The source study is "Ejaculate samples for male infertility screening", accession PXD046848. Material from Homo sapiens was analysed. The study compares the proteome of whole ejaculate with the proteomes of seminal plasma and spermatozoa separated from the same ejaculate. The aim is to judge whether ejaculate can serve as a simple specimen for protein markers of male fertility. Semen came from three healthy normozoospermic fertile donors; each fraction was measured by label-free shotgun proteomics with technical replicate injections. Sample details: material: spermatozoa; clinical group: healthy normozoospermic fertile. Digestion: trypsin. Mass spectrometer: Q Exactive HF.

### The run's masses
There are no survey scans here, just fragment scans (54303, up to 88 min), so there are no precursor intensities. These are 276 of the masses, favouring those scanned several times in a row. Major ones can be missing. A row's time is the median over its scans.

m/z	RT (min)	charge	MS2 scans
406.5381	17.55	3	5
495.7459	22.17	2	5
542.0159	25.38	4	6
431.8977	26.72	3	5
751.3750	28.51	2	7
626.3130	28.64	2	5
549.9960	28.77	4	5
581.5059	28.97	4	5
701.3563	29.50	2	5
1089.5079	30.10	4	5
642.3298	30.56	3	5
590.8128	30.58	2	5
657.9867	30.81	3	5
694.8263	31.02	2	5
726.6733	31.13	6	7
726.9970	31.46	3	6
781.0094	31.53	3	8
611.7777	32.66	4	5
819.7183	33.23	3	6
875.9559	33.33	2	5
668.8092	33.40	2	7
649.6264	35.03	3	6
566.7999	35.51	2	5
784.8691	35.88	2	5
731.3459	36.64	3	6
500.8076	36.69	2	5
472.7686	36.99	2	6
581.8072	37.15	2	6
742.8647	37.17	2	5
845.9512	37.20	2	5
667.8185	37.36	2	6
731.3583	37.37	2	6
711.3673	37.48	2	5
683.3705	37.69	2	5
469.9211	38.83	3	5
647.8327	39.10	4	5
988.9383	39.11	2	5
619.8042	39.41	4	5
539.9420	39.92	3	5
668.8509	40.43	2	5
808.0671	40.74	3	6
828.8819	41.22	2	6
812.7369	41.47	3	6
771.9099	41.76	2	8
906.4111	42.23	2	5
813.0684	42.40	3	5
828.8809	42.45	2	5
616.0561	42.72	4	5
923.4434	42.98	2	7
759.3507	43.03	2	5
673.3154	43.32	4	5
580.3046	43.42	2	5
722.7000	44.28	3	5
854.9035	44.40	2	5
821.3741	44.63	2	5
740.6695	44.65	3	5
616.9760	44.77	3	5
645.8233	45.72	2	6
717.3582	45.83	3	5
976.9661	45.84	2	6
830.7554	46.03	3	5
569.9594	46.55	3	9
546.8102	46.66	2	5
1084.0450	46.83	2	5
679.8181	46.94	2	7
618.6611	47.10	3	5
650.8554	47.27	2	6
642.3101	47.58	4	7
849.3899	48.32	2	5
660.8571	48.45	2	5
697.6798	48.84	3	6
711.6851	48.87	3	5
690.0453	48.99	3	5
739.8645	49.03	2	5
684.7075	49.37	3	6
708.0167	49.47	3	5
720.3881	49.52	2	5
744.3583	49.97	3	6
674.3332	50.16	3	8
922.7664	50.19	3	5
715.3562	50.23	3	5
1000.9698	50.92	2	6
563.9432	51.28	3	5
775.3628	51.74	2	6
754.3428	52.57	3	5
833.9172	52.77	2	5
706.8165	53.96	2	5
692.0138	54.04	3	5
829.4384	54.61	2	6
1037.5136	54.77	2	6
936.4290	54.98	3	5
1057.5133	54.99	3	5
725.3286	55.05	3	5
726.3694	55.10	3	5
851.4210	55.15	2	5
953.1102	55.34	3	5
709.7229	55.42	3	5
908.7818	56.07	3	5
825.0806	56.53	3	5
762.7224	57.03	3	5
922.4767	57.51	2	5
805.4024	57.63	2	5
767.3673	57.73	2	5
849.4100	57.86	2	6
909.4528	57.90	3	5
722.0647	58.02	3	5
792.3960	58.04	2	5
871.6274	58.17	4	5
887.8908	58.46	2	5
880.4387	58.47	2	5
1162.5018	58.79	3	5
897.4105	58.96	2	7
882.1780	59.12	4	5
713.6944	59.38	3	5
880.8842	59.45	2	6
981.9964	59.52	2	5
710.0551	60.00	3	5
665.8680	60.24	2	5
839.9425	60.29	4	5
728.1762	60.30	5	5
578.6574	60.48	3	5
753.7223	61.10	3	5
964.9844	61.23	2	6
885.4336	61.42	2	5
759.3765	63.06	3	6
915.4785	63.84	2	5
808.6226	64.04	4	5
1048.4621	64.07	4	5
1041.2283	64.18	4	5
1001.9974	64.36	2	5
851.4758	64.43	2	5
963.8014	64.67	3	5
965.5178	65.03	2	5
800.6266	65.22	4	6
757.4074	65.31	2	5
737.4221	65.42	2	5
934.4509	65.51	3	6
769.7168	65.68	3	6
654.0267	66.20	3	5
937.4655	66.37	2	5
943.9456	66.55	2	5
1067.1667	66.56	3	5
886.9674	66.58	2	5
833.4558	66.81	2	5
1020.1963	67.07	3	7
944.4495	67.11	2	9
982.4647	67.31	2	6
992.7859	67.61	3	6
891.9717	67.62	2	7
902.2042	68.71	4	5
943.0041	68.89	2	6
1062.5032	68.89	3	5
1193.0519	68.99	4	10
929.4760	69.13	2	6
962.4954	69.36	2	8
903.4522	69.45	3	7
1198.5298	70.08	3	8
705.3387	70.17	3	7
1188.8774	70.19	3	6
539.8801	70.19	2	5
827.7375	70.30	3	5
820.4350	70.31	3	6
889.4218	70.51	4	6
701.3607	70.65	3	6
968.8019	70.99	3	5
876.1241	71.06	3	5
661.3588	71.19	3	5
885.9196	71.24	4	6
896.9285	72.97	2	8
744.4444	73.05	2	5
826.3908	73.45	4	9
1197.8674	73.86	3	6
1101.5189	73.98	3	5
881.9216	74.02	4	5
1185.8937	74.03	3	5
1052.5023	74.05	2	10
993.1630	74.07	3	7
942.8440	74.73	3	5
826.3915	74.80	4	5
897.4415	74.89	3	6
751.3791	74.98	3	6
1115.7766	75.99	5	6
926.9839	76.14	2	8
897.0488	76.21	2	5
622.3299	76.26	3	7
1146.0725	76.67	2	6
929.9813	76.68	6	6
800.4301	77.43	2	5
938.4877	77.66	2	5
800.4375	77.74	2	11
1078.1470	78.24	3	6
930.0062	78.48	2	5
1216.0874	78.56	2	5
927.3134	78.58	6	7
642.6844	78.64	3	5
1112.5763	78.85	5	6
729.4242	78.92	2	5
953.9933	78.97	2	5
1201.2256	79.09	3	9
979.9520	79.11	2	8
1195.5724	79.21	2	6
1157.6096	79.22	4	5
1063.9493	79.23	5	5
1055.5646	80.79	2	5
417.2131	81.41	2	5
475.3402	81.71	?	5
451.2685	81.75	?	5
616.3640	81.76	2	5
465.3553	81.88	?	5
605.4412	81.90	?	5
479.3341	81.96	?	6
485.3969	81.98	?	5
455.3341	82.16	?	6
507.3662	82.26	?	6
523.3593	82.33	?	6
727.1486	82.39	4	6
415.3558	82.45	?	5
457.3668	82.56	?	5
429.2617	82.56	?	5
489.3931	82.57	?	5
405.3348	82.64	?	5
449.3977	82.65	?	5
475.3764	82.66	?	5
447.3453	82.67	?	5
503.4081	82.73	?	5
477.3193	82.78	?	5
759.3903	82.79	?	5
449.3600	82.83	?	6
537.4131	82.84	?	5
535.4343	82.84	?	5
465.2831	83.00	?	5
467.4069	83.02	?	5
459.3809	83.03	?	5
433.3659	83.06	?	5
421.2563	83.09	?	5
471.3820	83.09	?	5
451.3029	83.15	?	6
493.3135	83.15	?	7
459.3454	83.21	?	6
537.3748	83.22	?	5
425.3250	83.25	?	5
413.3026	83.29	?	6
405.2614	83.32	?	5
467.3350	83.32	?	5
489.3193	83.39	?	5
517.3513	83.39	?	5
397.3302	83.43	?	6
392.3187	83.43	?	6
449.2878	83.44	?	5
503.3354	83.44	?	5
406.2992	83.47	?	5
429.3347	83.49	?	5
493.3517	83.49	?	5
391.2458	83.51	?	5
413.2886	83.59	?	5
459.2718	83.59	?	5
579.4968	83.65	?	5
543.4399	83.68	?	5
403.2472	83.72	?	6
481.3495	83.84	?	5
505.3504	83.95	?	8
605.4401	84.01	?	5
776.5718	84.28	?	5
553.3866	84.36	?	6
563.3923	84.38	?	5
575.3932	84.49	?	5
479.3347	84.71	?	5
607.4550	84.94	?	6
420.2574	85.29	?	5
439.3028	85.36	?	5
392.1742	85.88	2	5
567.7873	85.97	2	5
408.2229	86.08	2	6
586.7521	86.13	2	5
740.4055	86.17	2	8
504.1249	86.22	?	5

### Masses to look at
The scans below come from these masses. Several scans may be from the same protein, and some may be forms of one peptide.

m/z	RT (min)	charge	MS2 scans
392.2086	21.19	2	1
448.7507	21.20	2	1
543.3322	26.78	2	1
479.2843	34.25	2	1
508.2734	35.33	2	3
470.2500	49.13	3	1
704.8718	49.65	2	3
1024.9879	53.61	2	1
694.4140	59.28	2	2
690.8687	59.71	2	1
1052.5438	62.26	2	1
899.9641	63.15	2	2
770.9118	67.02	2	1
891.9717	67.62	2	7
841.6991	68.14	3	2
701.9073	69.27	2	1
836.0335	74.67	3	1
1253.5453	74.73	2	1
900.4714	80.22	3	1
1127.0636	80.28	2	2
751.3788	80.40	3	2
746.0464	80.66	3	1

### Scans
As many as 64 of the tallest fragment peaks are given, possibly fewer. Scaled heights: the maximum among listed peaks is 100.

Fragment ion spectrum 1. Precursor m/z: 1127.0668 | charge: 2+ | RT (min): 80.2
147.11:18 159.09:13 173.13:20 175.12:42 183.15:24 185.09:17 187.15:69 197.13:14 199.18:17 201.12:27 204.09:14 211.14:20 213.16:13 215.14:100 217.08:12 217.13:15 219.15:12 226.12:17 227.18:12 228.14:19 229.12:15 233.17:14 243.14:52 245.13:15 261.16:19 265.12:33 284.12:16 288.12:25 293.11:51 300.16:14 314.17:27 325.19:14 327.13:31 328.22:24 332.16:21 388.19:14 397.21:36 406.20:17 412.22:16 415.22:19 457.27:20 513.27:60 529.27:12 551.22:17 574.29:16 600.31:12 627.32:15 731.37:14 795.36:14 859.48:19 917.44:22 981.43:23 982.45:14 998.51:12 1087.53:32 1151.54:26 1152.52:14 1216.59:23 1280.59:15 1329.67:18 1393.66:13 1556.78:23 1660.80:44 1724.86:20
Proposed sequence: TIIEAPSFLEGLWMIM[Oxidation]NDR isolated at M+1
Confidence: 0.95
Competing matches: n/a
Fragment ions: 159.09 (Imm-W), 175.12 (y1), 187.15 (a2), 197.13 (b2-H2O), 215.14 (b2), 300.16 (internal-LEG), 314.17 (internal-IEA), 328.22 (b3), 332.16 (internal-PSF), 457.27 (b4), 551.22 (y4), 574.29 (internal-PSFLE), 600.31 (y5-CH4SO), 795.36 (y6), 917.44 (y7-CH4SO), 981.43 (y7), 1151.54 (y9), 1216.59 (y10-CH4SO), 1280.59 (y10), 1329.67 (y11-CH4SO), 1393.66 (y11)

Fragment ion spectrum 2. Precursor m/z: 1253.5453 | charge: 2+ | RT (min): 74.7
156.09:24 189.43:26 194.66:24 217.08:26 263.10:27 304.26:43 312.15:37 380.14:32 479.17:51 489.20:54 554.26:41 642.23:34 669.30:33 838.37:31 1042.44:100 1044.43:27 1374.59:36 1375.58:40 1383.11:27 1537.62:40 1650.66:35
Proposed sequence: YTDFDTLIYTC[Carbamidomethyl]APEFDFMEK
Confidence: 0.90
Competing matches: n/a
Fragment ions: 217.08 (internal-TD), 380.14 (b3), 479.17 (internal-TDFD), 554.26 (y4), 642.23 (b5), 669.30 (y5), 838.37 (b7-H2O), 1042.44 (y8), 1374.59 (y11), 1375.58 (b11-H2O), 1537.62 (y12)

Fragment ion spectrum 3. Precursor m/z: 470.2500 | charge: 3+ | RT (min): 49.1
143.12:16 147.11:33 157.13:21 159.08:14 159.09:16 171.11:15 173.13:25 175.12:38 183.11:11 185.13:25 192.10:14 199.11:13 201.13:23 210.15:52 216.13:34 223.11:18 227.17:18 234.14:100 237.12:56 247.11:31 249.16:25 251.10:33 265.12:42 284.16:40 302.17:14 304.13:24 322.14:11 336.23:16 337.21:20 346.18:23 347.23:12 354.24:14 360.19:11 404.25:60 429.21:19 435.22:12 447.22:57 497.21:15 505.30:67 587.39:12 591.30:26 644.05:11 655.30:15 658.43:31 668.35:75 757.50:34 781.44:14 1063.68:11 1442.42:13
Proposed sequence: YSLTYIYTGLSK
Confidence: 0.99
Competing matches: n/a
Fragment ions: 147.11 (y1), 216.13 (y2-H2O), 223.11 (a2), 234.14 (y2), 251.10 (b2), 284.16 (internal-SLT-H2O), 302.17 (internal-SLT), 346.18 (b3-H2O), 347.23 (y3), 404.25 (y4), 447.22 (b4-H2O), 505.30 (y5), 668.35 (y6), 781.44 (y7)

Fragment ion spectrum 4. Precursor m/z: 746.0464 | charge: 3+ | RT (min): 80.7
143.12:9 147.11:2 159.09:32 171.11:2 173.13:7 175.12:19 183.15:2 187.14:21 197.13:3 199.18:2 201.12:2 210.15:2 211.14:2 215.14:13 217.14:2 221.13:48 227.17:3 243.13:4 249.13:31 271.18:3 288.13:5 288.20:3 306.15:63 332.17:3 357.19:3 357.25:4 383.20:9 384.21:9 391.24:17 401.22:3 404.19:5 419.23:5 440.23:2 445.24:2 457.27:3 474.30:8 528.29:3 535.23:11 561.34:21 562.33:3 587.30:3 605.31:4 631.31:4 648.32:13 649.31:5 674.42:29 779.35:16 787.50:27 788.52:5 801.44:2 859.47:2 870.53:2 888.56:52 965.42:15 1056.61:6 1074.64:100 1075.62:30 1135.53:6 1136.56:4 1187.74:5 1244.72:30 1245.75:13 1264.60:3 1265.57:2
Proposed sequence: TIIEAPSFLEGLWMIMNDR
Confidence: 0.99
Competing matches: n/a
Fragment ions: 159.09 (Imm-W), 175.12 (y1), 187.14 (a2), 197.13 (b2-H2O), 215.14 (b2), 357.19 (internal-GLW), 404.19 (y3), 445.24 (internal-PSFL), 457.27 (b4), 528.29 (b5), 535.23 (y4), 631.31 (internal-PSFLEG), 648.32 (y5), 779.35 (y6), 859.47 (b8), 965.42 (y7), 1135.53 (y9), 1264.60 (y10)
Likely interfering peptide: TFGIWTLLSSVIR/2 at m/z 746.93, with 249.13 (b2), 288.20 (y2), 306.15 (b3), 419.23 (b4), 474.30 (y4), 561.34 (y5), 605.31 (b5), 674.42 (y6), 787.50 (y7), 1074.64 (y9)

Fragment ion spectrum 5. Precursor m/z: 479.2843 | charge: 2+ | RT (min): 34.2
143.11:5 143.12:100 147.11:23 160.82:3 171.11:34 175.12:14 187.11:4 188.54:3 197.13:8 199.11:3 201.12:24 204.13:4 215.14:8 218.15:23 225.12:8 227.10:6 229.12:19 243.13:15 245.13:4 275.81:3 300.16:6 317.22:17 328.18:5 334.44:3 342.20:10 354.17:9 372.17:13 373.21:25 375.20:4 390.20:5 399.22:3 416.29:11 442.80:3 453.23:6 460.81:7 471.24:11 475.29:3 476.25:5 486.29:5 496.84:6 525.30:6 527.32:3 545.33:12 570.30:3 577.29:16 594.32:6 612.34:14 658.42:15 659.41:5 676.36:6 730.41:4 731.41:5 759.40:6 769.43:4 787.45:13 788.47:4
Proposed sequence: GLELEVVAK
Confidence: 0.99
Competing matches: n/a
Fragment ions: 143.12 (a2), 147.11 (y1), 171.11 (b2), 201.12 (y2-NH3), 215.14 (internal-LE-CO), 218.15 (y2), 225.12 (internal-LE-H2O), 229.12 (internal-EV), 243.13 (internal-LE), 300.16 (b3), 317.22 (y3), 328.18 (internal-EVV), 342.20 (internal-LEV), 354.17 (internal-ELE-H2O), 372.17 (internal-ELE), 399.22 (internal-EVVA), 416.29 (y4), 471.24 (internal-ELEV), 527.32 (y5-H2O), 545.33 (y5), 658.42 (y6), 769.43 (y7-H2O), 787.45 (y7)

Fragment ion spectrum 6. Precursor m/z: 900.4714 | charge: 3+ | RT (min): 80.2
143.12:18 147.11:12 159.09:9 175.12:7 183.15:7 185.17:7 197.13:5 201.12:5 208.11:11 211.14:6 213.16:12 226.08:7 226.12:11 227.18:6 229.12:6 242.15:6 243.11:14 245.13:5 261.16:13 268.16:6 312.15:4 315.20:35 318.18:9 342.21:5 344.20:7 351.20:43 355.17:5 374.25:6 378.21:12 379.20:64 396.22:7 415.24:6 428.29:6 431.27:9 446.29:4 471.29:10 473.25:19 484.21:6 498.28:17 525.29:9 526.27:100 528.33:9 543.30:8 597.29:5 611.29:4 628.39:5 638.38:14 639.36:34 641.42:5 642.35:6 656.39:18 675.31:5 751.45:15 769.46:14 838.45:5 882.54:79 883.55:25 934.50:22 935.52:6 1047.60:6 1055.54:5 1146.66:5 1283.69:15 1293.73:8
Proposed sequence: NQWSIIGEFNNLPQEELLQWIK
Confidence: 0.60
Competing matches: n/a
Fragment ions: 147.11 (y1), 159.09 (Imm-W), 226.08 (b2-NH3), 243.11 (b2), 611.29 (b5-H2O), 642.35 (y10(2+)), 1283.69 (y10)

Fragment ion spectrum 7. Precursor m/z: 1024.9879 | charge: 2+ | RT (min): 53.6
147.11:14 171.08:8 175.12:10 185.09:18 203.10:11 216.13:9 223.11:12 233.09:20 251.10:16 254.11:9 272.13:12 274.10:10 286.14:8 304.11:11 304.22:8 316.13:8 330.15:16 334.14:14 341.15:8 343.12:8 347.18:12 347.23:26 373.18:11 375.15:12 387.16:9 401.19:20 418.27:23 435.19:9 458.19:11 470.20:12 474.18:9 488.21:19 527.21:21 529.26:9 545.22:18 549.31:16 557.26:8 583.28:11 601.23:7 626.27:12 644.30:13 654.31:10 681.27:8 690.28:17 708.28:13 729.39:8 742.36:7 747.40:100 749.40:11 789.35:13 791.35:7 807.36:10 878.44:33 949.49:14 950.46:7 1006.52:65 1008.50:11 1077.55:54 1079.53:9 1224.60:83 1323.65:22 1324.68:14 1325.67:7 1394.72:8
Proposed sequence: YSTTSDAVFAGAMPTMASIK
Confidence: 0.99
Competing matches: n/a
Fragment ions: 147.11 (y1), 185.09 (internal-TT-H2O), 203.10 (internal-TT), 223.11 (a2), 233.09 (b2-H2O), 251.10 (b2), 286.14 (internal-DAV), 304.11 (internal-TSD), 334.14 (b3-H2O), 347.23 (y3), 375.15 (internal-TSDA), 401.19 (internal-AMPT), 418.27 (y4), 435.19 (b4-H2O), 488.21 (internal-PTMAS), 549.31 (y5), 708.28 (b7-H2O), 729.39 (y7-H2O), 747.40 (y7), 807.36 (b8-H2O), 878.44 (y8), 949.49 (y9), 1006.52 (y10), 1077.55 (y11), 1224.60 (y12), 1394.72 (y14)

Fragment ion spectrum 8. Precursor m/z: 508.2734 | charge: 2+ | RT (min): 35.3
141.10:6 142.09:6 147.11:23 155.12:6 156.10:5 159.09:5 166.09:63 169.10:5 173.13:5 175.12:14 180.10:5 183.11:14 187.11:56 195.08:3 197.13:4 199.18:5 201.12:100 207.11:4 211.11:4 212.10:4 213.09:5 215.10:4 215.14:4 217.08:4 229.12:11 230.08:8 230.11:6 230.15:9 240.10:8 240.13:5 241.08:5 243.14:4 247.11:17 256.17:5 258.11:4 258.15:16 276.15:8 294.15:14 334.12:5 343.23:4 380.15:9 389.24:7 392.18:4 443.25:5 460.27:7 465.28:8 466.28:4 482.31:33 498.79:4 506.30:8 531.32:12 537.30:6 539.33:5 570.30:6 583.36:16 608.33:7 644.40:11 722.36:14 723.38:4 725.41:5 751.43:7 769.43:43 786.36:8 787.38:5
Proposed sequence: VM[Oxidation]WTPPLR
Confidence: 0.99
Competing matches: n/a
Fragment ions: 159.09 (Imm-W), 175.12 (y1), 183.11 (b2-CH4SO), 247.11 (b2), 465.28 (y4-NH3), 482.31 (y4), 583.36 (y5), 751.43 (y6-H2O), 769.43 (y6)

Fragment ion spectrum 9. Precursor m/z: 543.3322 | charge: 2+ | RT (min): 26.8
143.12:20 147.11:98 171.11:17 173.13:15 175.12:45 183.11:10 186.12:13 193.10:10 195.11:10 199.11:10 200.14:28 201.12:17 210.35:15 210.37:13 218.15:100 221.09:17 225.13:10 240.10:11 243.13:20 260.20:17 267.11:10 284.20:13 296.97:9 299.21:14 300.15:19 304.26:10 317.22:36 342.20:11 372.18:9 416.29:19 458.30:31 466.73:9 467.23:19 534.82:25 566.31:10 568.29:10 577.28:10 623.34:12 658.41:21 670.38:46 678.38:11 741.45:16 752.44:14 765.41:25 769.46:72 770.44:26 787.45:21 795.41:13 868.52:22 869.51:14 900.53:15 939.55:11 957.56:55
Relative to scan 5, this peptide measures about 128.10 Da heavier. The peaks in common include that scan's y1, y2, y3, y4, y6 and y7. Moved by the same mass: scan 5's b2 to 299.21 (b3 here).
Proposed sequence: KGLELEVVAK
Confidence: 0.99
Competing matches: n/a
Fragment ions: 143.12 (internal-GL-CO), 147.11 (y1), 171.11 (internal-GL), 186.12 (b2), 200.14 (y2-H2O), 201.12 (y2-NH3), 218.15 (y2), 243.13 (internal-LE), 299.21 (b3), 317.22 (y3), 342.20 (internal-LEV), 372.18 (internal-ELE), 416.29 (y4), 534.82 (p-NH3(2+)), 658.41 (y6), 670.38 (b6), 769.46 (b7), 770.44 (y7-NH3), 787.45 (y7), 868.52 (b8), 900.53 (y8), 939.55 (b9), 957.56 (y9)

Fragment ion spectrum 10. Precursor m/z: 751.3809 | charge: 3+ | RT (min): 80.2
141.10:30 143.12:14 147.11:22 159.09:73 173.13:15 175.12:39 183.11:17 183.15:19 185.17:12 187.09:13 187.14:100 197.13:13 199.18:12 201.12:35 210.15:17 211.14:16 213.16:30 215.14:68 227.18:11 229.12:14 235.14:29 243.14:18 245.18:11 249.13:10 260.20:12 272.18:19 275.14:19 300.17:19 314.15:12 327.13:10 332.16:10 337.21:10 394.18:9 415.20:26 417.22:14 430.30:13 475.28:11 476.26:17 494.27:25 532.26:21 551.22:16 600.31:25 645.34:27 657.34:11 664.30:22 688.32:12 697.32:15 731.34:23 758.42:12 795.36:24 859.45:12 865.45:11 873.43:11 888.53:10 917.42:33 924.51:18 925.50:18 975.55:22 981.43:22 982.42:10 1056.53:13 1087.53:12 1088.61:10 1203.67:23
Against scan 4, the neutral mass is about 16.00 Da heavier. Recurring here: scan 4's b2 and y1. Moved by the same mass: scan 4's y4 to 551.22, y6 to 795.36, y7 to 981.43.
Proposed sequence: TIIEAPSFLEGLWMIM[Oxidation]NDR
Confidence: 0.90
Competing matches: n/a
Fragment ions: 159.09 (Imm-W), 175.12 (y1), 187.14 (a2), 197.13 (b2-H2O), 215.14 (b2), 551.22 (y4), 600.31 (y5-CH4SO), 664.30 (y5), 688.32 (y11-H2O(2+)), 697.32 (y11(2+)), 795.36 (y6), 859.45 (b8), 981.43 (y7), 1087.53 (y9-CH4SO)

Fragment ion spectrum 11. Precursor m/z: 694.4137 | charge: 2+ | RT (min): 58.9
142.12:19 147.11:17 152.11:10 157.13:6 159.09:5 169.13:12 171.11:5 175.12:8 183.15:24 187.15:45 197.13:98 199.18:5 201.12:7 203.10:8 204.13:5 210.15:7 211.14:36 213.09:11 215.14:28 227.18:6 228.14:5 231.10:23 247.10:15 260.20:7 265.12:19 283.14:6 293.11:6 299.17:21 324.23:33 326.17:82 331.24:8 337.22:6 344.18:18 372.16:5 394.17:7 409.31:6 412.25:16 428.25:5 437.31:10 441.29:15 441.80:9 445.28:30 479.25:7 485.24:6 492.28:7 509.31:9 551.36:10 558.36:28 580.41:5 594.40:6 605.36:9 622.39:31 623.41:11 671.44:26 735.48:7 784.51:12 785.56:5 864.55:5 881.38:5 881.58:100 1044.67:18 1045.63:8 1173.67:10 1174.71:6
Proposed sequence: LTEYPLIINAIK
Confidence: 0.99
Competing matches: n/a
Fragment ions: 147.11 (y1), 183.15 (internal-PL-CO), 187.15 (a2), 197.13 (b2-H2O), 203.10 (internal-TE-CO), 211.14 (internal-PL), 213.09 (internal-TE-H2O), 215.14 (b2), 231.10 (internal-TE), 260.20 (y2), 265.12 (internal-EY-CO), 293.11 (internal-EY), 299.17 (internal-INA), 324.23 (internal-PLI), 326.17 (b3-H2O), 331.24 (y3), 344.18 (b3), 412.25 (internal-IINA), 428.25 (y4-NH3), 437.31 (internal-PLII), 441.29 (y8(2+)), 445.28 (y4), 558.36 (y5), 622.39 (internal-PLIINA), 671.44 (y6), 864.55 (y8-NH3), 881.58 (y8), 1044.67 (y9), 1173.67 (y10)

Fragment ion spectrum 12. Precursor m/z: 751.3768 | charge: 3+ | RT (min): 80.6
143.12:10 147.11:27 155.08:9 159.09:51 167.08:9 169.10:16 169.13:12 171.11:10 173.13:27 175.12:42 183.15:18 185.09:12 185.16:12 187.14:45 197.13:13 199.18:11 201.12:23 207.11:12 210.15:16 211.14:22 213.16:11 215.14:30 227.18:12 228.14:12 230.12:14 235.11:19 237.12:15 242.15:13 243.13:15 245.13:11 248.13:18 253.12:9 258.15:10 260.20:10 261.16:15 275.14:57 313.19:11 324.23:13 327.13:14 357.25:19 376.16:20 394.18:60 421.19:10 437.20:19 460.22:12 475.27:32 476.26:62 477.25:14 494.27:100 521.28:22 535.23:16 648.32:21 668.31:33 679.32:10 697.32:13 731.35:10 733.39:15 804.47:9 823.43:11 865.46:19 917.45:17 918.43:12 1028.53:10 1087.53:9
Same precursor as scan 10 and at about the same time. A modification may sit on another residue here, which would move the fragments between the two sites. The peaks in common include that scan's b2, y1 and y11(2+).
Proposed sequence: TIIEAPSFLEGLWM[Oxidation]IMNDR
Confidence: 0.90
Competing matches: n/a
Fragment ions: 159.09 (Imm-W), 175.12 (y1), 187.14 (a2), 197.13 (b2-H2O), 215.14 (b2), 535.23 (y4), 648.32 (y5), 697.32 (y11(2+)), 1087.53 (y9-CH4SO)

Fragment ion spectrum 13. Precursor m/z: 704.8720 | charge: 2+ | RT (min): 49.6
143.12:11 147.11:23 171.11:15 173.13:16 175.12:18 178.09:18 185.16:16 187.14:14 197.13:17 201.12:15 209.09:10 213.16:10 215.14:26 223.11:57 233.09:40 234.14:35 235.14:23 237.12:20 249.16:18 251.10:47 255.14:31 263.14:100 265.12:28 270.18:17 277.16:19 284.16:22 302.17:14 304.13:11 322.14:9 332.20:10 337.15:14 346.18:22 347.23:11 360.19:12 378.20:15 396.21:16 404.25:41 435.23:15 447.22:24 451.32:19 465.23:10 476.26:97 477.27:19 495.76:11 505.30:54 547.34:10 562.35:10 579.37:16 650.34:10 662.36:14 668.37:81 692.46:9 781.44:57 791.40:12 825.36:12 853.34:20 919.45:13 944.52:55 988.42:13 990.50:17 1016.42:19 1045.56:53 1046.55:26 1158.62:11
The same neutral mass as scan 3, at another charge. Shared peaks include that scan's b2, y1, y2, y3, y4, y5 and y7.
Proposed sequence: YSLTYIYTGLSK
Confidence: 0.99
Competing matches: n/a
Fragment ions: 147.11 (y1), 171.11 (internal-GL), 173.13 (internal-SL-CO), 187.14 (internal-LT-CO), 197.13 (internal-LT-H2O), 201.12 (internal-SL), 215.14 (internal-LT), 223.11 (a2), 233.09 (b2-H2O), 234.14 (y2), 237.12 (internal-TY-CO), 249.16 (internal-YI-CO), 251.10 (b2), 265.12 (internal-TY), 277.16 (internal-YI), 284.16 (internal-SLT-H2O), 302.17 (internal-SLT), 304.13 (internal-YTG-H2O), 322.14 (internal-YTG), 346.18 (b3-H2O), 347.23 (y3), 378.20 (internal-LTY), 404.25 (y4), 435.23 (internal-IYTG), 447.22 (b4-H2O), 465.23 (b4), 505.30 (y5), 650.34 (y6-H2O), 668.37 (y6), 781.44 (y7), 944.52 (y8), 1045.56 (y9), 1158.62 (y10)

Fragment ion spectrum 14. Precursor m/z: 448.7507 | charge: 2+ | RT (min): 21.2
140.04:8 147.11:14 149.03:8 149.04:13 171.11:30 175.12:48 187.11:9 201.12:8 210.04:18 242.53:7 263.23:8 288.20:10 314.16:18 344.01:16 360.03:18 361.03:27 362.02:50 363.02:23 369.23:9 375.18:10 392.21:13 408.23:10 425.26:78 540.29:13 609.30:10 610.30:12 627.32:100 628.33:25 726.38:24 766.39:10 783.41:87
Proposed sequence: LGVSDHIR
Confidence: 0.99
Competing matches: n/a
Fragment ions: 171.11 (b2), 175.12 (y1), 187.11 (internal-VS), 288.20 (y2), 314.16 (y5(2+)), 392.21 (y7(2+)), 408.23 (y3-NH3), 425.26 (y3), 540.29 (y4), 609.30 (b6), 610.30 (y5-NH3), 627.32 (y5), 726.38 (y6), 766.39 (y7-NH3), 783.41 (y7)

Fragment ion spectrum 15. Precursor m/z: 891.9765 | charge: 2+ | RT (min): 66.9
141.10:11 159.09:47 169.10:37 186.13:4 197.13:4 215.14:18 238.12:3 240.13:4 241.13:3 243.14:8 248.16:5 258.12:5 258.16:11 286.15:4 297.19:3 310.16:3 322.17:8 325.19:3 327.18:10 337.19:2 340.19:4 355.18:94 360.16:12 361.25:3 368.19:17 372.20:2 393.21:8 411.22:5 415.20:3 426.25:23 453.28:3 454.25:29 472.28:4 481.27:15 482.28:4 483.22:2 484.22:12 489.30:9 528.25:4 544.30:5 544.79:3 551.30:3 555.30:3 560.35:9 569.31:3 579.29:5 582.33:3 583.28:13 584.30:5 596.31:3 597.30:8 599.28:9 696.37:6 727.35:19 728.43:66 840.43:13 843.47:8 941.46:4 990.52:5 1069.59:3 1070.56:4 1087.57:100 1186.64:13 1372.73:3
Proposed sequence: EIPAWVPFDPAAQITK
Confidence: 0.99
Competing matches: n/a
Fragment ions: 141.10 (internal-PA-CO), 159.09 (Imm-W), 169.10 (internal-PA), 197.13 (internal-VP), 215.14 (a2), 240.13 (internal-PAA), 243.14 (b2), 248.16 (y2), 258.12 (internal-AW), 258.16 (internal-WV-CO), 286.15 (internal-WV), 322.17 (b3-H2O), 340.19 (b3), 355.18 (internal-PAW), 361.25 (y3), 368.19 (internal-PAAQ), 393.21 (b4-H2O), 411.22 (b4), 454.25 (internal-PAWV), 472.28 (y4-NH3), 489.30 (y4), 544.30 (y10(2+)), 560.35 (y5), 569.31 (a5), 579.29 (b5-H2O), 597.30 (b5), 599.28 (internal-PFDPAA), 696.37 (b6), 728.43 (y7), 843.47 (y8), 990.52 (y9), 1069.59 (y10-H2O), 1070.56 (y10-NH3), 1087.57 (y10), 1186.64 (y11), 1372.73 (y12)

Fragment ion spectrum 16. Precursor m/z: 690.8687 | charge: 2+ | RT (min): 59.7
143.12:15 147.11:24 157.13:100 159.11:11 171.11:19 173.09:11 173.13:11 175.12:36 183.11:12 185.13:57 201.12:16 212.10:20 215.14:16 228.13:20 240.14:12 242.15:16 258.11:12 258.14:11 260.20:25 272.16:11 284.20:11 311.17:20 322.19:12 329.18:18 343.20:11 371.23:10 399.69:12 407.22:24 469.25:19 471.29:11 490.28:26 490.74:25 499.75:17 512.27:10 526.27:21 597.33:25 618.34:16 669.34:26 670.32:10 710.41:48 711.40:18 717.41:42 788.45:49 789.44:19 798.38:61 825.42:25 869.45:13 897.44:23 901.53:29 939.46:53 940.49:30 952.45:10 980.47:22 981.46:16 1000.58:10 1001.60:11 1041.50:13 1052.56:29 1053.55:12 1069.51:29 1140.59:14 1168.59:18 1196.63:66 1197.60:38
Proposed sequence: ALGSLNDLQFFR
Confidence: 0.99
Competing matches: n/a
Fragment ions: 157.13 (a2), 175.12 (y1), 185.13 (b2), 240.14 (internal-LGS-H2O), 242.15 (b3), 258.14 (internal-LGS), 311.17 (b4-H2O), 322.19 (y2), 329.18 (b4), 371.23 (internal-LGSL), 469.25 (y3), 597.33 (y4), 710.41 (y5), 825.42 (y6), 939.46 (y7), 1052.56 (y8), 1196.63 (y10)

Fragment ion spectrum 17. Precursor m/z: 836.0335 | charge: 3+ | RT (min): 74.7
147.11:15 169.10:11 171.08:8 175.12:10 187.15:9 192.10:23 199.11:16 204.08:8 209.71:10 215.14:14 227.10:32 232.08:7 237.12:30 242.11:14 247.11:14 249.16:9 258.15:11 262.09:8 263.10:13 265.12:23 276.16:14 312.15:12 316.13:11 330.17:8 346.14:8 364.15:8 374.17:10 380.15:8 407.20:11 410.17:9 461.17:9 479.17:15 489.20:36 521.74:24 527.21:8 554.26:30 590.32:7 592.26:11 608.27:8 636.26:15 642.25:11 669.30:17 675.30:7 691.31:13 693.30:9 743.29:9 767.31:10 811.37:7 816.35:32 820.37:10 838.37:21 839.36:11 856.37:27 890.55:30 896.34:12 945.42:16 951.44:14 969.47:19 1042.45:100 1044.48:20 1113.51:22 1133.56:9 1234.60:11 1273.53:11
The same neutral mass as scan 2, at another charge and at about the same time. Recurring here: scan 2's b3, y4, y5 and y8.
Proposed sequence: YTDFDTLIYTC[Carbamidomethyl]APEFDFMEK
Confidence: 0.99
Competing matches: n/a
Fragment ions: 147.11 (y1), 169.10 (internal-AP), 187.15 (internal-TL-CO), 199.11 (internal-PE-CO), 204.08 (internal-C[Carbamidomethyl]A-CO), 215.14 (internal-TL), 227.10 (internal-PE), 232.08 (internal-C[Carbamidomethyl]A), 237.12 (a2), 247.11 (b2-H2O), 258.15 (y2-H2O), 262.09 (internal-TC[Carbamidomethyl]), 263.10 (internal-DF), 265.12 (b2), 276.16 (y2), 330.17 (internal-DTL), 374.17 (internal-PEF), 380.15 (b3), 407.20 (y3), 489.20 (internal-PEFD), 521.74 (y8(2+)), 527.21 (b4), 554.26 (y4), 642.25 (b5), 669.30 (y5), 743.29 (b6), 767.31 (internal-PEFDFM), 816.35 (y6), 838.37 (b7-H2O), 856.37 (b7), 945.42 (y7), 951.44 (b8-H2O), 969.47 (b8), 1042.45 (y8), 1113.51 (y9), 1273.53 (y10)

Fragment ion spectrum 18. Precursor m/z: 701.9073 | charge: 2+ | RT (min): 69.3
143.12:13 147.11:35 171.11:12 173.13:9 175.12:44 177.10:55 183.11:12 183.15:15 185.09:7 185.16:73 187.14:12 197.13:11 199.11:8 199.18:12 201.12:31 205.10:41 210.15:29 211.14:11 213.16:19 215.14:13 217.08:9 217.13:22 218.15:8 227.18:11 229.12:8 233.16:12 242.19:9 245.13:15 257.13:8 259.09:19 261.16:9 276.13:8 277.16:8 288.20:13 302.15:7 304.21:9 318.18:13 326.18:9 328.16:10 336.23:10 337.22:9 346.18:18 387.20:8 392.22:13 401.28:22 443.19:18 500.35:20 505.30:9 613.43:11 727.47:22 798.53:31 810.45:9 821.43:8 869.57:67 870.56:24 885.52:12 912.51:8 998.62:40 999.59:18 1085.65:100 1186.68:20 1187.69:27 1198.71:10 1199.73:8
Proposed sequence: GFISEAANLVLLR
Confidence: 0.99
Competing matches: n/a
Fragment ions: 173.13 (internal-IS-CO), 175.12 (y1), 177.10 (a2), 183.11 (internal-IS-H2O), 185.16 (internal-LV-CO), 199.18 (internal-LL-CO), 201.12 (internal-IS), 205.10 (b2), 213.16 (internal-LV), 217.08 (internal-SE), 227.18 (internal-LL), 233.16 (internal-FI-CO), 261.16 (internal-FI), 288.20 (y2), 318.18 (b3), 387.20 (b4-H2O), 401.28 (y3), 500.35 (y4), 613.43 (y5), 727.47 (y6), 798.53 (y7), 869.57 (y8), 998.62 (y9), 1085.65 (y10), 1198.71 (y11)

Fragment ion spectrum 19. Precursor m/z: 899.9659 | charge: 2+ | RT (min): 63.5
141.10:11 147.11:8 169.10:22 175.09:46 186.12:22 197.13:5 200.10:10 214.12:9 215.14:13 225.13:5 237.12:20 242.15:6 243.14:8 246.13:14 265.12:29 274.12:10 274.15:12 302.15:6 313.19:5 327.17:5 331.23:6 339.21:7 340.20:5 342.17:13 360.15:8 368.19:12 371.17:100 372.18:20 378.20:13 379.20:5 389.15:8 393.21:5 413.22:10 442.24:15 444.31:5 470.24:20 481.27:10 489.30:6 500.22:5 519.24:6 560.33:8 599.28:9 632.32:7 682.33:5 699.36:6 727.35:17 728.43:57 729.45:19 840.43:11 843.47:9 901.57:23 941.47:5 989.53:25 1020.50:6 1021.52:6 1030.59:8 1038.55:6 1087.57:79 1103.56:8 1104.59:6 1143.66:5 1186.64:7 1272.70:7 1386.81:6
Compared with scan 15, this peptide measures about 15.98 Da heavier. Shared peaks include scan 15's b2, y4, y5, y7, y8, y10 and y11.
Proposed sequence: EIPAW[Oxidation]VPFDPAAQITK
Confidence: 0.75
Competing matches: n/a
Fragment ions: 147.11 (y1), 215.14 (a2), 225.13 (b2-H2O), 243.14 (b2), 313.19 (internal-AQI), 360.15 (internal-PFD), 368.19 (internal-PAAQ), 371.17 (internal-PAW[Oxidation]), 393.21 (b4-H2O), 470.24 (internal-PAW[Oxidation]V), 481.27 (internal-PAAQI), 489.30 (y4), 560.33 (y5), 599.28 (internal-PFDPAA), 728.43 (y7), 843.47 (y8), 1087.57 (y10), 1186.64 (y11)

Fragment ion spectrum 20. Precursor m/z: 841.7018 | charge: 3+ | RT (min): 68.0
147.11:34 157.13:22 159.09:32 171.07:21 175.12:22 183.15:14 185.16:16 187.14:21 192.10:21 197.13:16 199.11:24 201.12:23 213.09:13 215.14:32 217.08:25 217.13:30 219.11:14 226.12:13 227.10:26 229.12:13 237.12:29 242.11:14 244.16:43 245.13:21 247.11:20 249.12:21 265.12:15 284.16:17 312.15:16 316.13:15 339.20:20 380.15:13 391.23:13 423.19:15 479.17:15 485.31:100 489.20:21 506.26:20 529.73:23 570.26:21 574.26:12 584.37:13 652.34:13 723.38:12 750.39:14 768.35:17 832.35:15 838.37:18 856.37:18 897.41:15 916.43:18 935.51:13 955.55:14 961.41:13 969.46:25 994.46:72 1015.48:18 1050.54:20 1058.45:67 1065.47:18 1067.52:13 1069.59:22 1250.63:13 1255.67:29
Proposed sequence: YTDFDTLIYTC[Carbamidomethyl]APEFDFM[Oxidation]EK isolated at M+1
Confidence: 0.99
Competing matches: n/a
Fragment ions: 147.11 (y1), 237.12 (a2), 247.11 (b2-H2O), 265.12 (b2), 380.15 (b3), 423.19 (y3), 489.20 (internal-PEFD), 506.26 (y4-CH4SO), 529.73 (y8(2+)), 570.26 (y4), 768.35 (y6-CH4SO), 832.35 (y6), 838.37 (b7-H2O), 856.37 (b7), 961.41 (y7), 969.46 (b8), 994.46 (y8-CH4SO), 1058.45 (y8)

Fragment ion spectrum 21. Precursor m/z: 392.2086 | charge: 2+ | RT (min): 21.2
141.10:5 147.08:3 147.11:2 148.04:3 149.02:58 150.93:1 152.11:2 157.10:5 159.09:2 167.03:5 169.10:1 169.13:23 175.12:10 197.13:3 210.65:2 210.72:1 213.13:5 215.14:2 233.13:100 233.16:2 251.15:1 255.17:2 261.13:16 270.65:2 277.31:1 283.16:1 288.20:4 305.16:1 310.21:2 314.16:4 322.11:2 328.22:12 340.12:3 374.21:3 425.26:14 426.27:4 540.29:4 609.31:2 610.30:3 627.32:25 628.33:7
Relative to scan 14, this peptide measures about 113.08 Da lighter. The peaks in common include scan 14's y1, y2, y3, y4, y5 and y5(2+).
Proposed sequence: GVSDHIR
Confidence: 0.98
Competing matches: n/a
Fragment ions: 157.10 (b2), 175.12 (y1), 270.65 (y4(2+)), 288.20 (y2), 305.16 (b6(2+)), 314.16 (y5(2+)), 425.26 (y3), 540.29 (y4), 609.31 (y5-H2O), 610.30 (y5-NH3), 627.32 (y5)

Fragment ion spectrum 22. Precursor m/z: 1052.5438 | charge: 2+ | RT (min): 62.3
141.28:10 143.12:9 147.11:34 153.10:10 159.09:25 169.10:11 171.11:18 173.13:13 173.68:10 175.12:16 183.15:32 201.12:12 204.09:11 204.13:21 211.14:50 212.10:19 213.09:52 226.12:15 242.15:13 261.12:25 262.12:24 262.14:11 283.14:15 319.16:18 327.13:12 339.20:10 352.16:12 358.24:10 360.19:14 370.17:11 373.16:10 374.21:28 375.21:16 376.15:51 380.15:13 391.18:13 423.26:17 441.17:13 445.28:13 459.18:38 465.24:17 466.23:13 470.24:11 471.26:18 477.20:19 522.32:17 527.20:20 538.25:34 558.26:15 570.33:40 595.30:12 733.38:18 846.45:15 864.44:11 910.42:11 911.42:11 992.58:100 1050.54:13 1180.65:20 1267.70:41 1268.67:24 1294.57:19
Proposed sequence: FNPDYTVSSTPPYLVYLK
Confidence: 0.85
Competing matches: n/a
Fragment ions: 147.11 (y1), 262.12 (b2), 327.13 (internal-NPD), 376.15 (internal-PDY), 423.26 (y3), 471.26 (internal-PPYL), 477.20 (internal-PDYT), 522.32 (y4), 733.38 (internal-PPYLVY), 864.44 (y15-H2O(2+)), 992.58 (y8), 1180.65 (y10), 1267.70 (y11)

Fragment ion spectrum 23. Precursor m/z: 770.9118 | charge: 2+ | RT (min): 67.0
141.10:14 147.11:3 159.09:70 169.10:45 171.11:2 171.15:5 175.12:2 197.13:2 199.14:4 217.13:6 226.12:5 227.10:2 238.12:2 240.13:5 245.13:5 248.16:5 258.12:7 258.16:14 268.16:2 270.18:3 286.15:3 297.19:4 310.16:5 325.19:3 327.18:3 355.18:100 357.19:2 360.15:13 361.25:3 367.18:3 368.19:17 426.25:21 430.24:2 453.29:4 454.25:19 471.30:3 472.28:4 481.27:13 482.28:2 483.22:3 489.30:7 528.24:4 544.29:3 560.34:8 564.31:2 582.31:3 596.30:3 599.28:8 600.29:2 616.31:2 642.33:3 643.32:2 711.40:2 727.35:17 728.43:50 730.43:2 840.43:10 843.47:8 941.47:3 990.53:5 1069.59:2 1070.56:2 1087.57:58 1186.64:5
Relative to scan 15, the neutral mass is about 242.13 Da lighter. The peaks in common include that scan's y4, y5, y7, y8, y9, y10, y10(2+) and y11. Moved by the same mass: that scan's b4 to 169.10 (b2 here), b5 to 355.18 (b3 here), b6 to 454.25 (b4 here).
Proposed sequence: PAWVPFDPAAQITK
Confidence: 0.99
Competing matches: n/a
Fragment ions: 141.10 (a2), 147.11 (y1), 159.09 (Imm-W), 169.10 (b2), 197.13 (internal-VP), 217.13 (internal-PF-CO), 240.13 (internal-PAA), 245.13 (internal-PF), 248.16 (y2), 258.12 (internal-AW), 258.16 (internal-WV-CO), 286.15 (internal-WV), 327.18 (a3), 355.18 (b3), 357.19 (internal-AWV), 361.25 (y3), 368.19 (internal-PAAQ), 426.25 (a4), 454.25 (b4), 471.30 (y4-H2O), 472.28 (y4-NH3), 489.30 (y4), 528.24 (internal-PFDPA), 544.29 (y10(2+)), 560.34 (y5), 599.28 (internal-PFDPAA), 711.40 (y7-NH3), 728.43 (y7), 843.47 (y8), 990.53 (y9), 1069.59 (y10-H2O), 1070.56 (y10-NH3), 1087.57 (y10), 1186.64 (y11)

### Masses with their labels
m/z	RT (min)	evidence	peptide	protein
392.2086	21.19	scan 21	GVSDHIR	DPY19L2
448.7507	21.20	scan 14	LGVSDHIR	DPY19L2
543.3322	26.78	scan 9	KGLELEVVAK	DPY19L2
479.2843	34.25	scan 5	GLELEVVAK	DPY19L2
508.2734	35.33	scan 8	VM[Oxidation]WTPPLR	DPY19L2 (or a close relative)
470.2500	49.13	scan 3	YSLTYIYTGLSK	AZGP1
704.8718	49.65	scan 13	YSLTYIYTGLSK	AZGP1
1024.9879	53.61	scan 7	YSTTSDAVFAGAMPTMASIK	DPY19L2
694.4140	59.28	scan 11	LTEYPLIINAIK	DPY19L2
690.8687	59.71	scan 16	ALGSLNDLQFFR	AZGP1
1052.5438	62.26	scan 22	FNPDYTVSSTPPYLVYLK	PRSS58
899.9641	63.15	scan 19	EIPAW[Oxidation]VPFDPAAQITK (uncertain)	AZGP1, if the peptide is right
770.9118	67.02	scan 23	PAWVPFDPAAQITK	AZGP1
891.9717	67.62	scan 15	EIPAWVPFDPAAQITK	AZGP1
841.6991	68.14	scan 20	YTDFDTLIYTC[Carbamidomethyl]APEFDFM[Oxidation]EK isolated at M+1	DPY19L2
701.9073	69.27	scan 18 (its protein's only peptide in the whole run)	GFISEAANLVLLR	CATIP (rests on one peptide)
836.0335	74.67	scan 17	YTDFDTLIYTC[Carbamidomethyl]APEFDFMEK	DPY19L2
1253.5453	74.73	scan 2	YTDFDTLIYTC[Carbamidomethyl]APEFDFMEK	DPY19L2
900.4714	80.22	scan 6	NQWSIIGEFNNLPQEELLQWIK (uncertain)	DPY19L2, if the peptide is right
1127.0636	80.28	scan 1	TIIEAPSFLEGLWMIM[Oxidation]NDR isolated at M+1	DPY19L2 (or a close relative)
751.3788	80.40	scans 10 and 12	TIIEAPSFLEGLWMIM[Oxidation]NDR	DPY19L2 (or a close relative)
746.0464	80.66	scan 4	TIIEAPSFLEGLWMIMNDR	DPY19L2 (or a close relative)

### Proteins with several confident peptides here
- Scans 1, 2, 4, 5, 7, 8, 9, 10, 11, 12, 14, 17, 20 and 21: 9 peptides of Probable C-mannosyltransferase DPY19L2 (DPY19L2, Q6NUT2). These scans cover residues 66-75, 159-189, 291-298, 448-455, 467-486 and 629-648 of its 758 residues. 2 of the peptides could also come from a close relative. Scan 6 may belong here too.
- Scans 3, 13, 15, 16 and 23: 4 peptides of Zinc-alpha-2-glycoprotein (AZGP1, P25311). These scans cover residues 28-39, 49-60 and 150-165 of its 298 residues. Scan 19 may belong here too.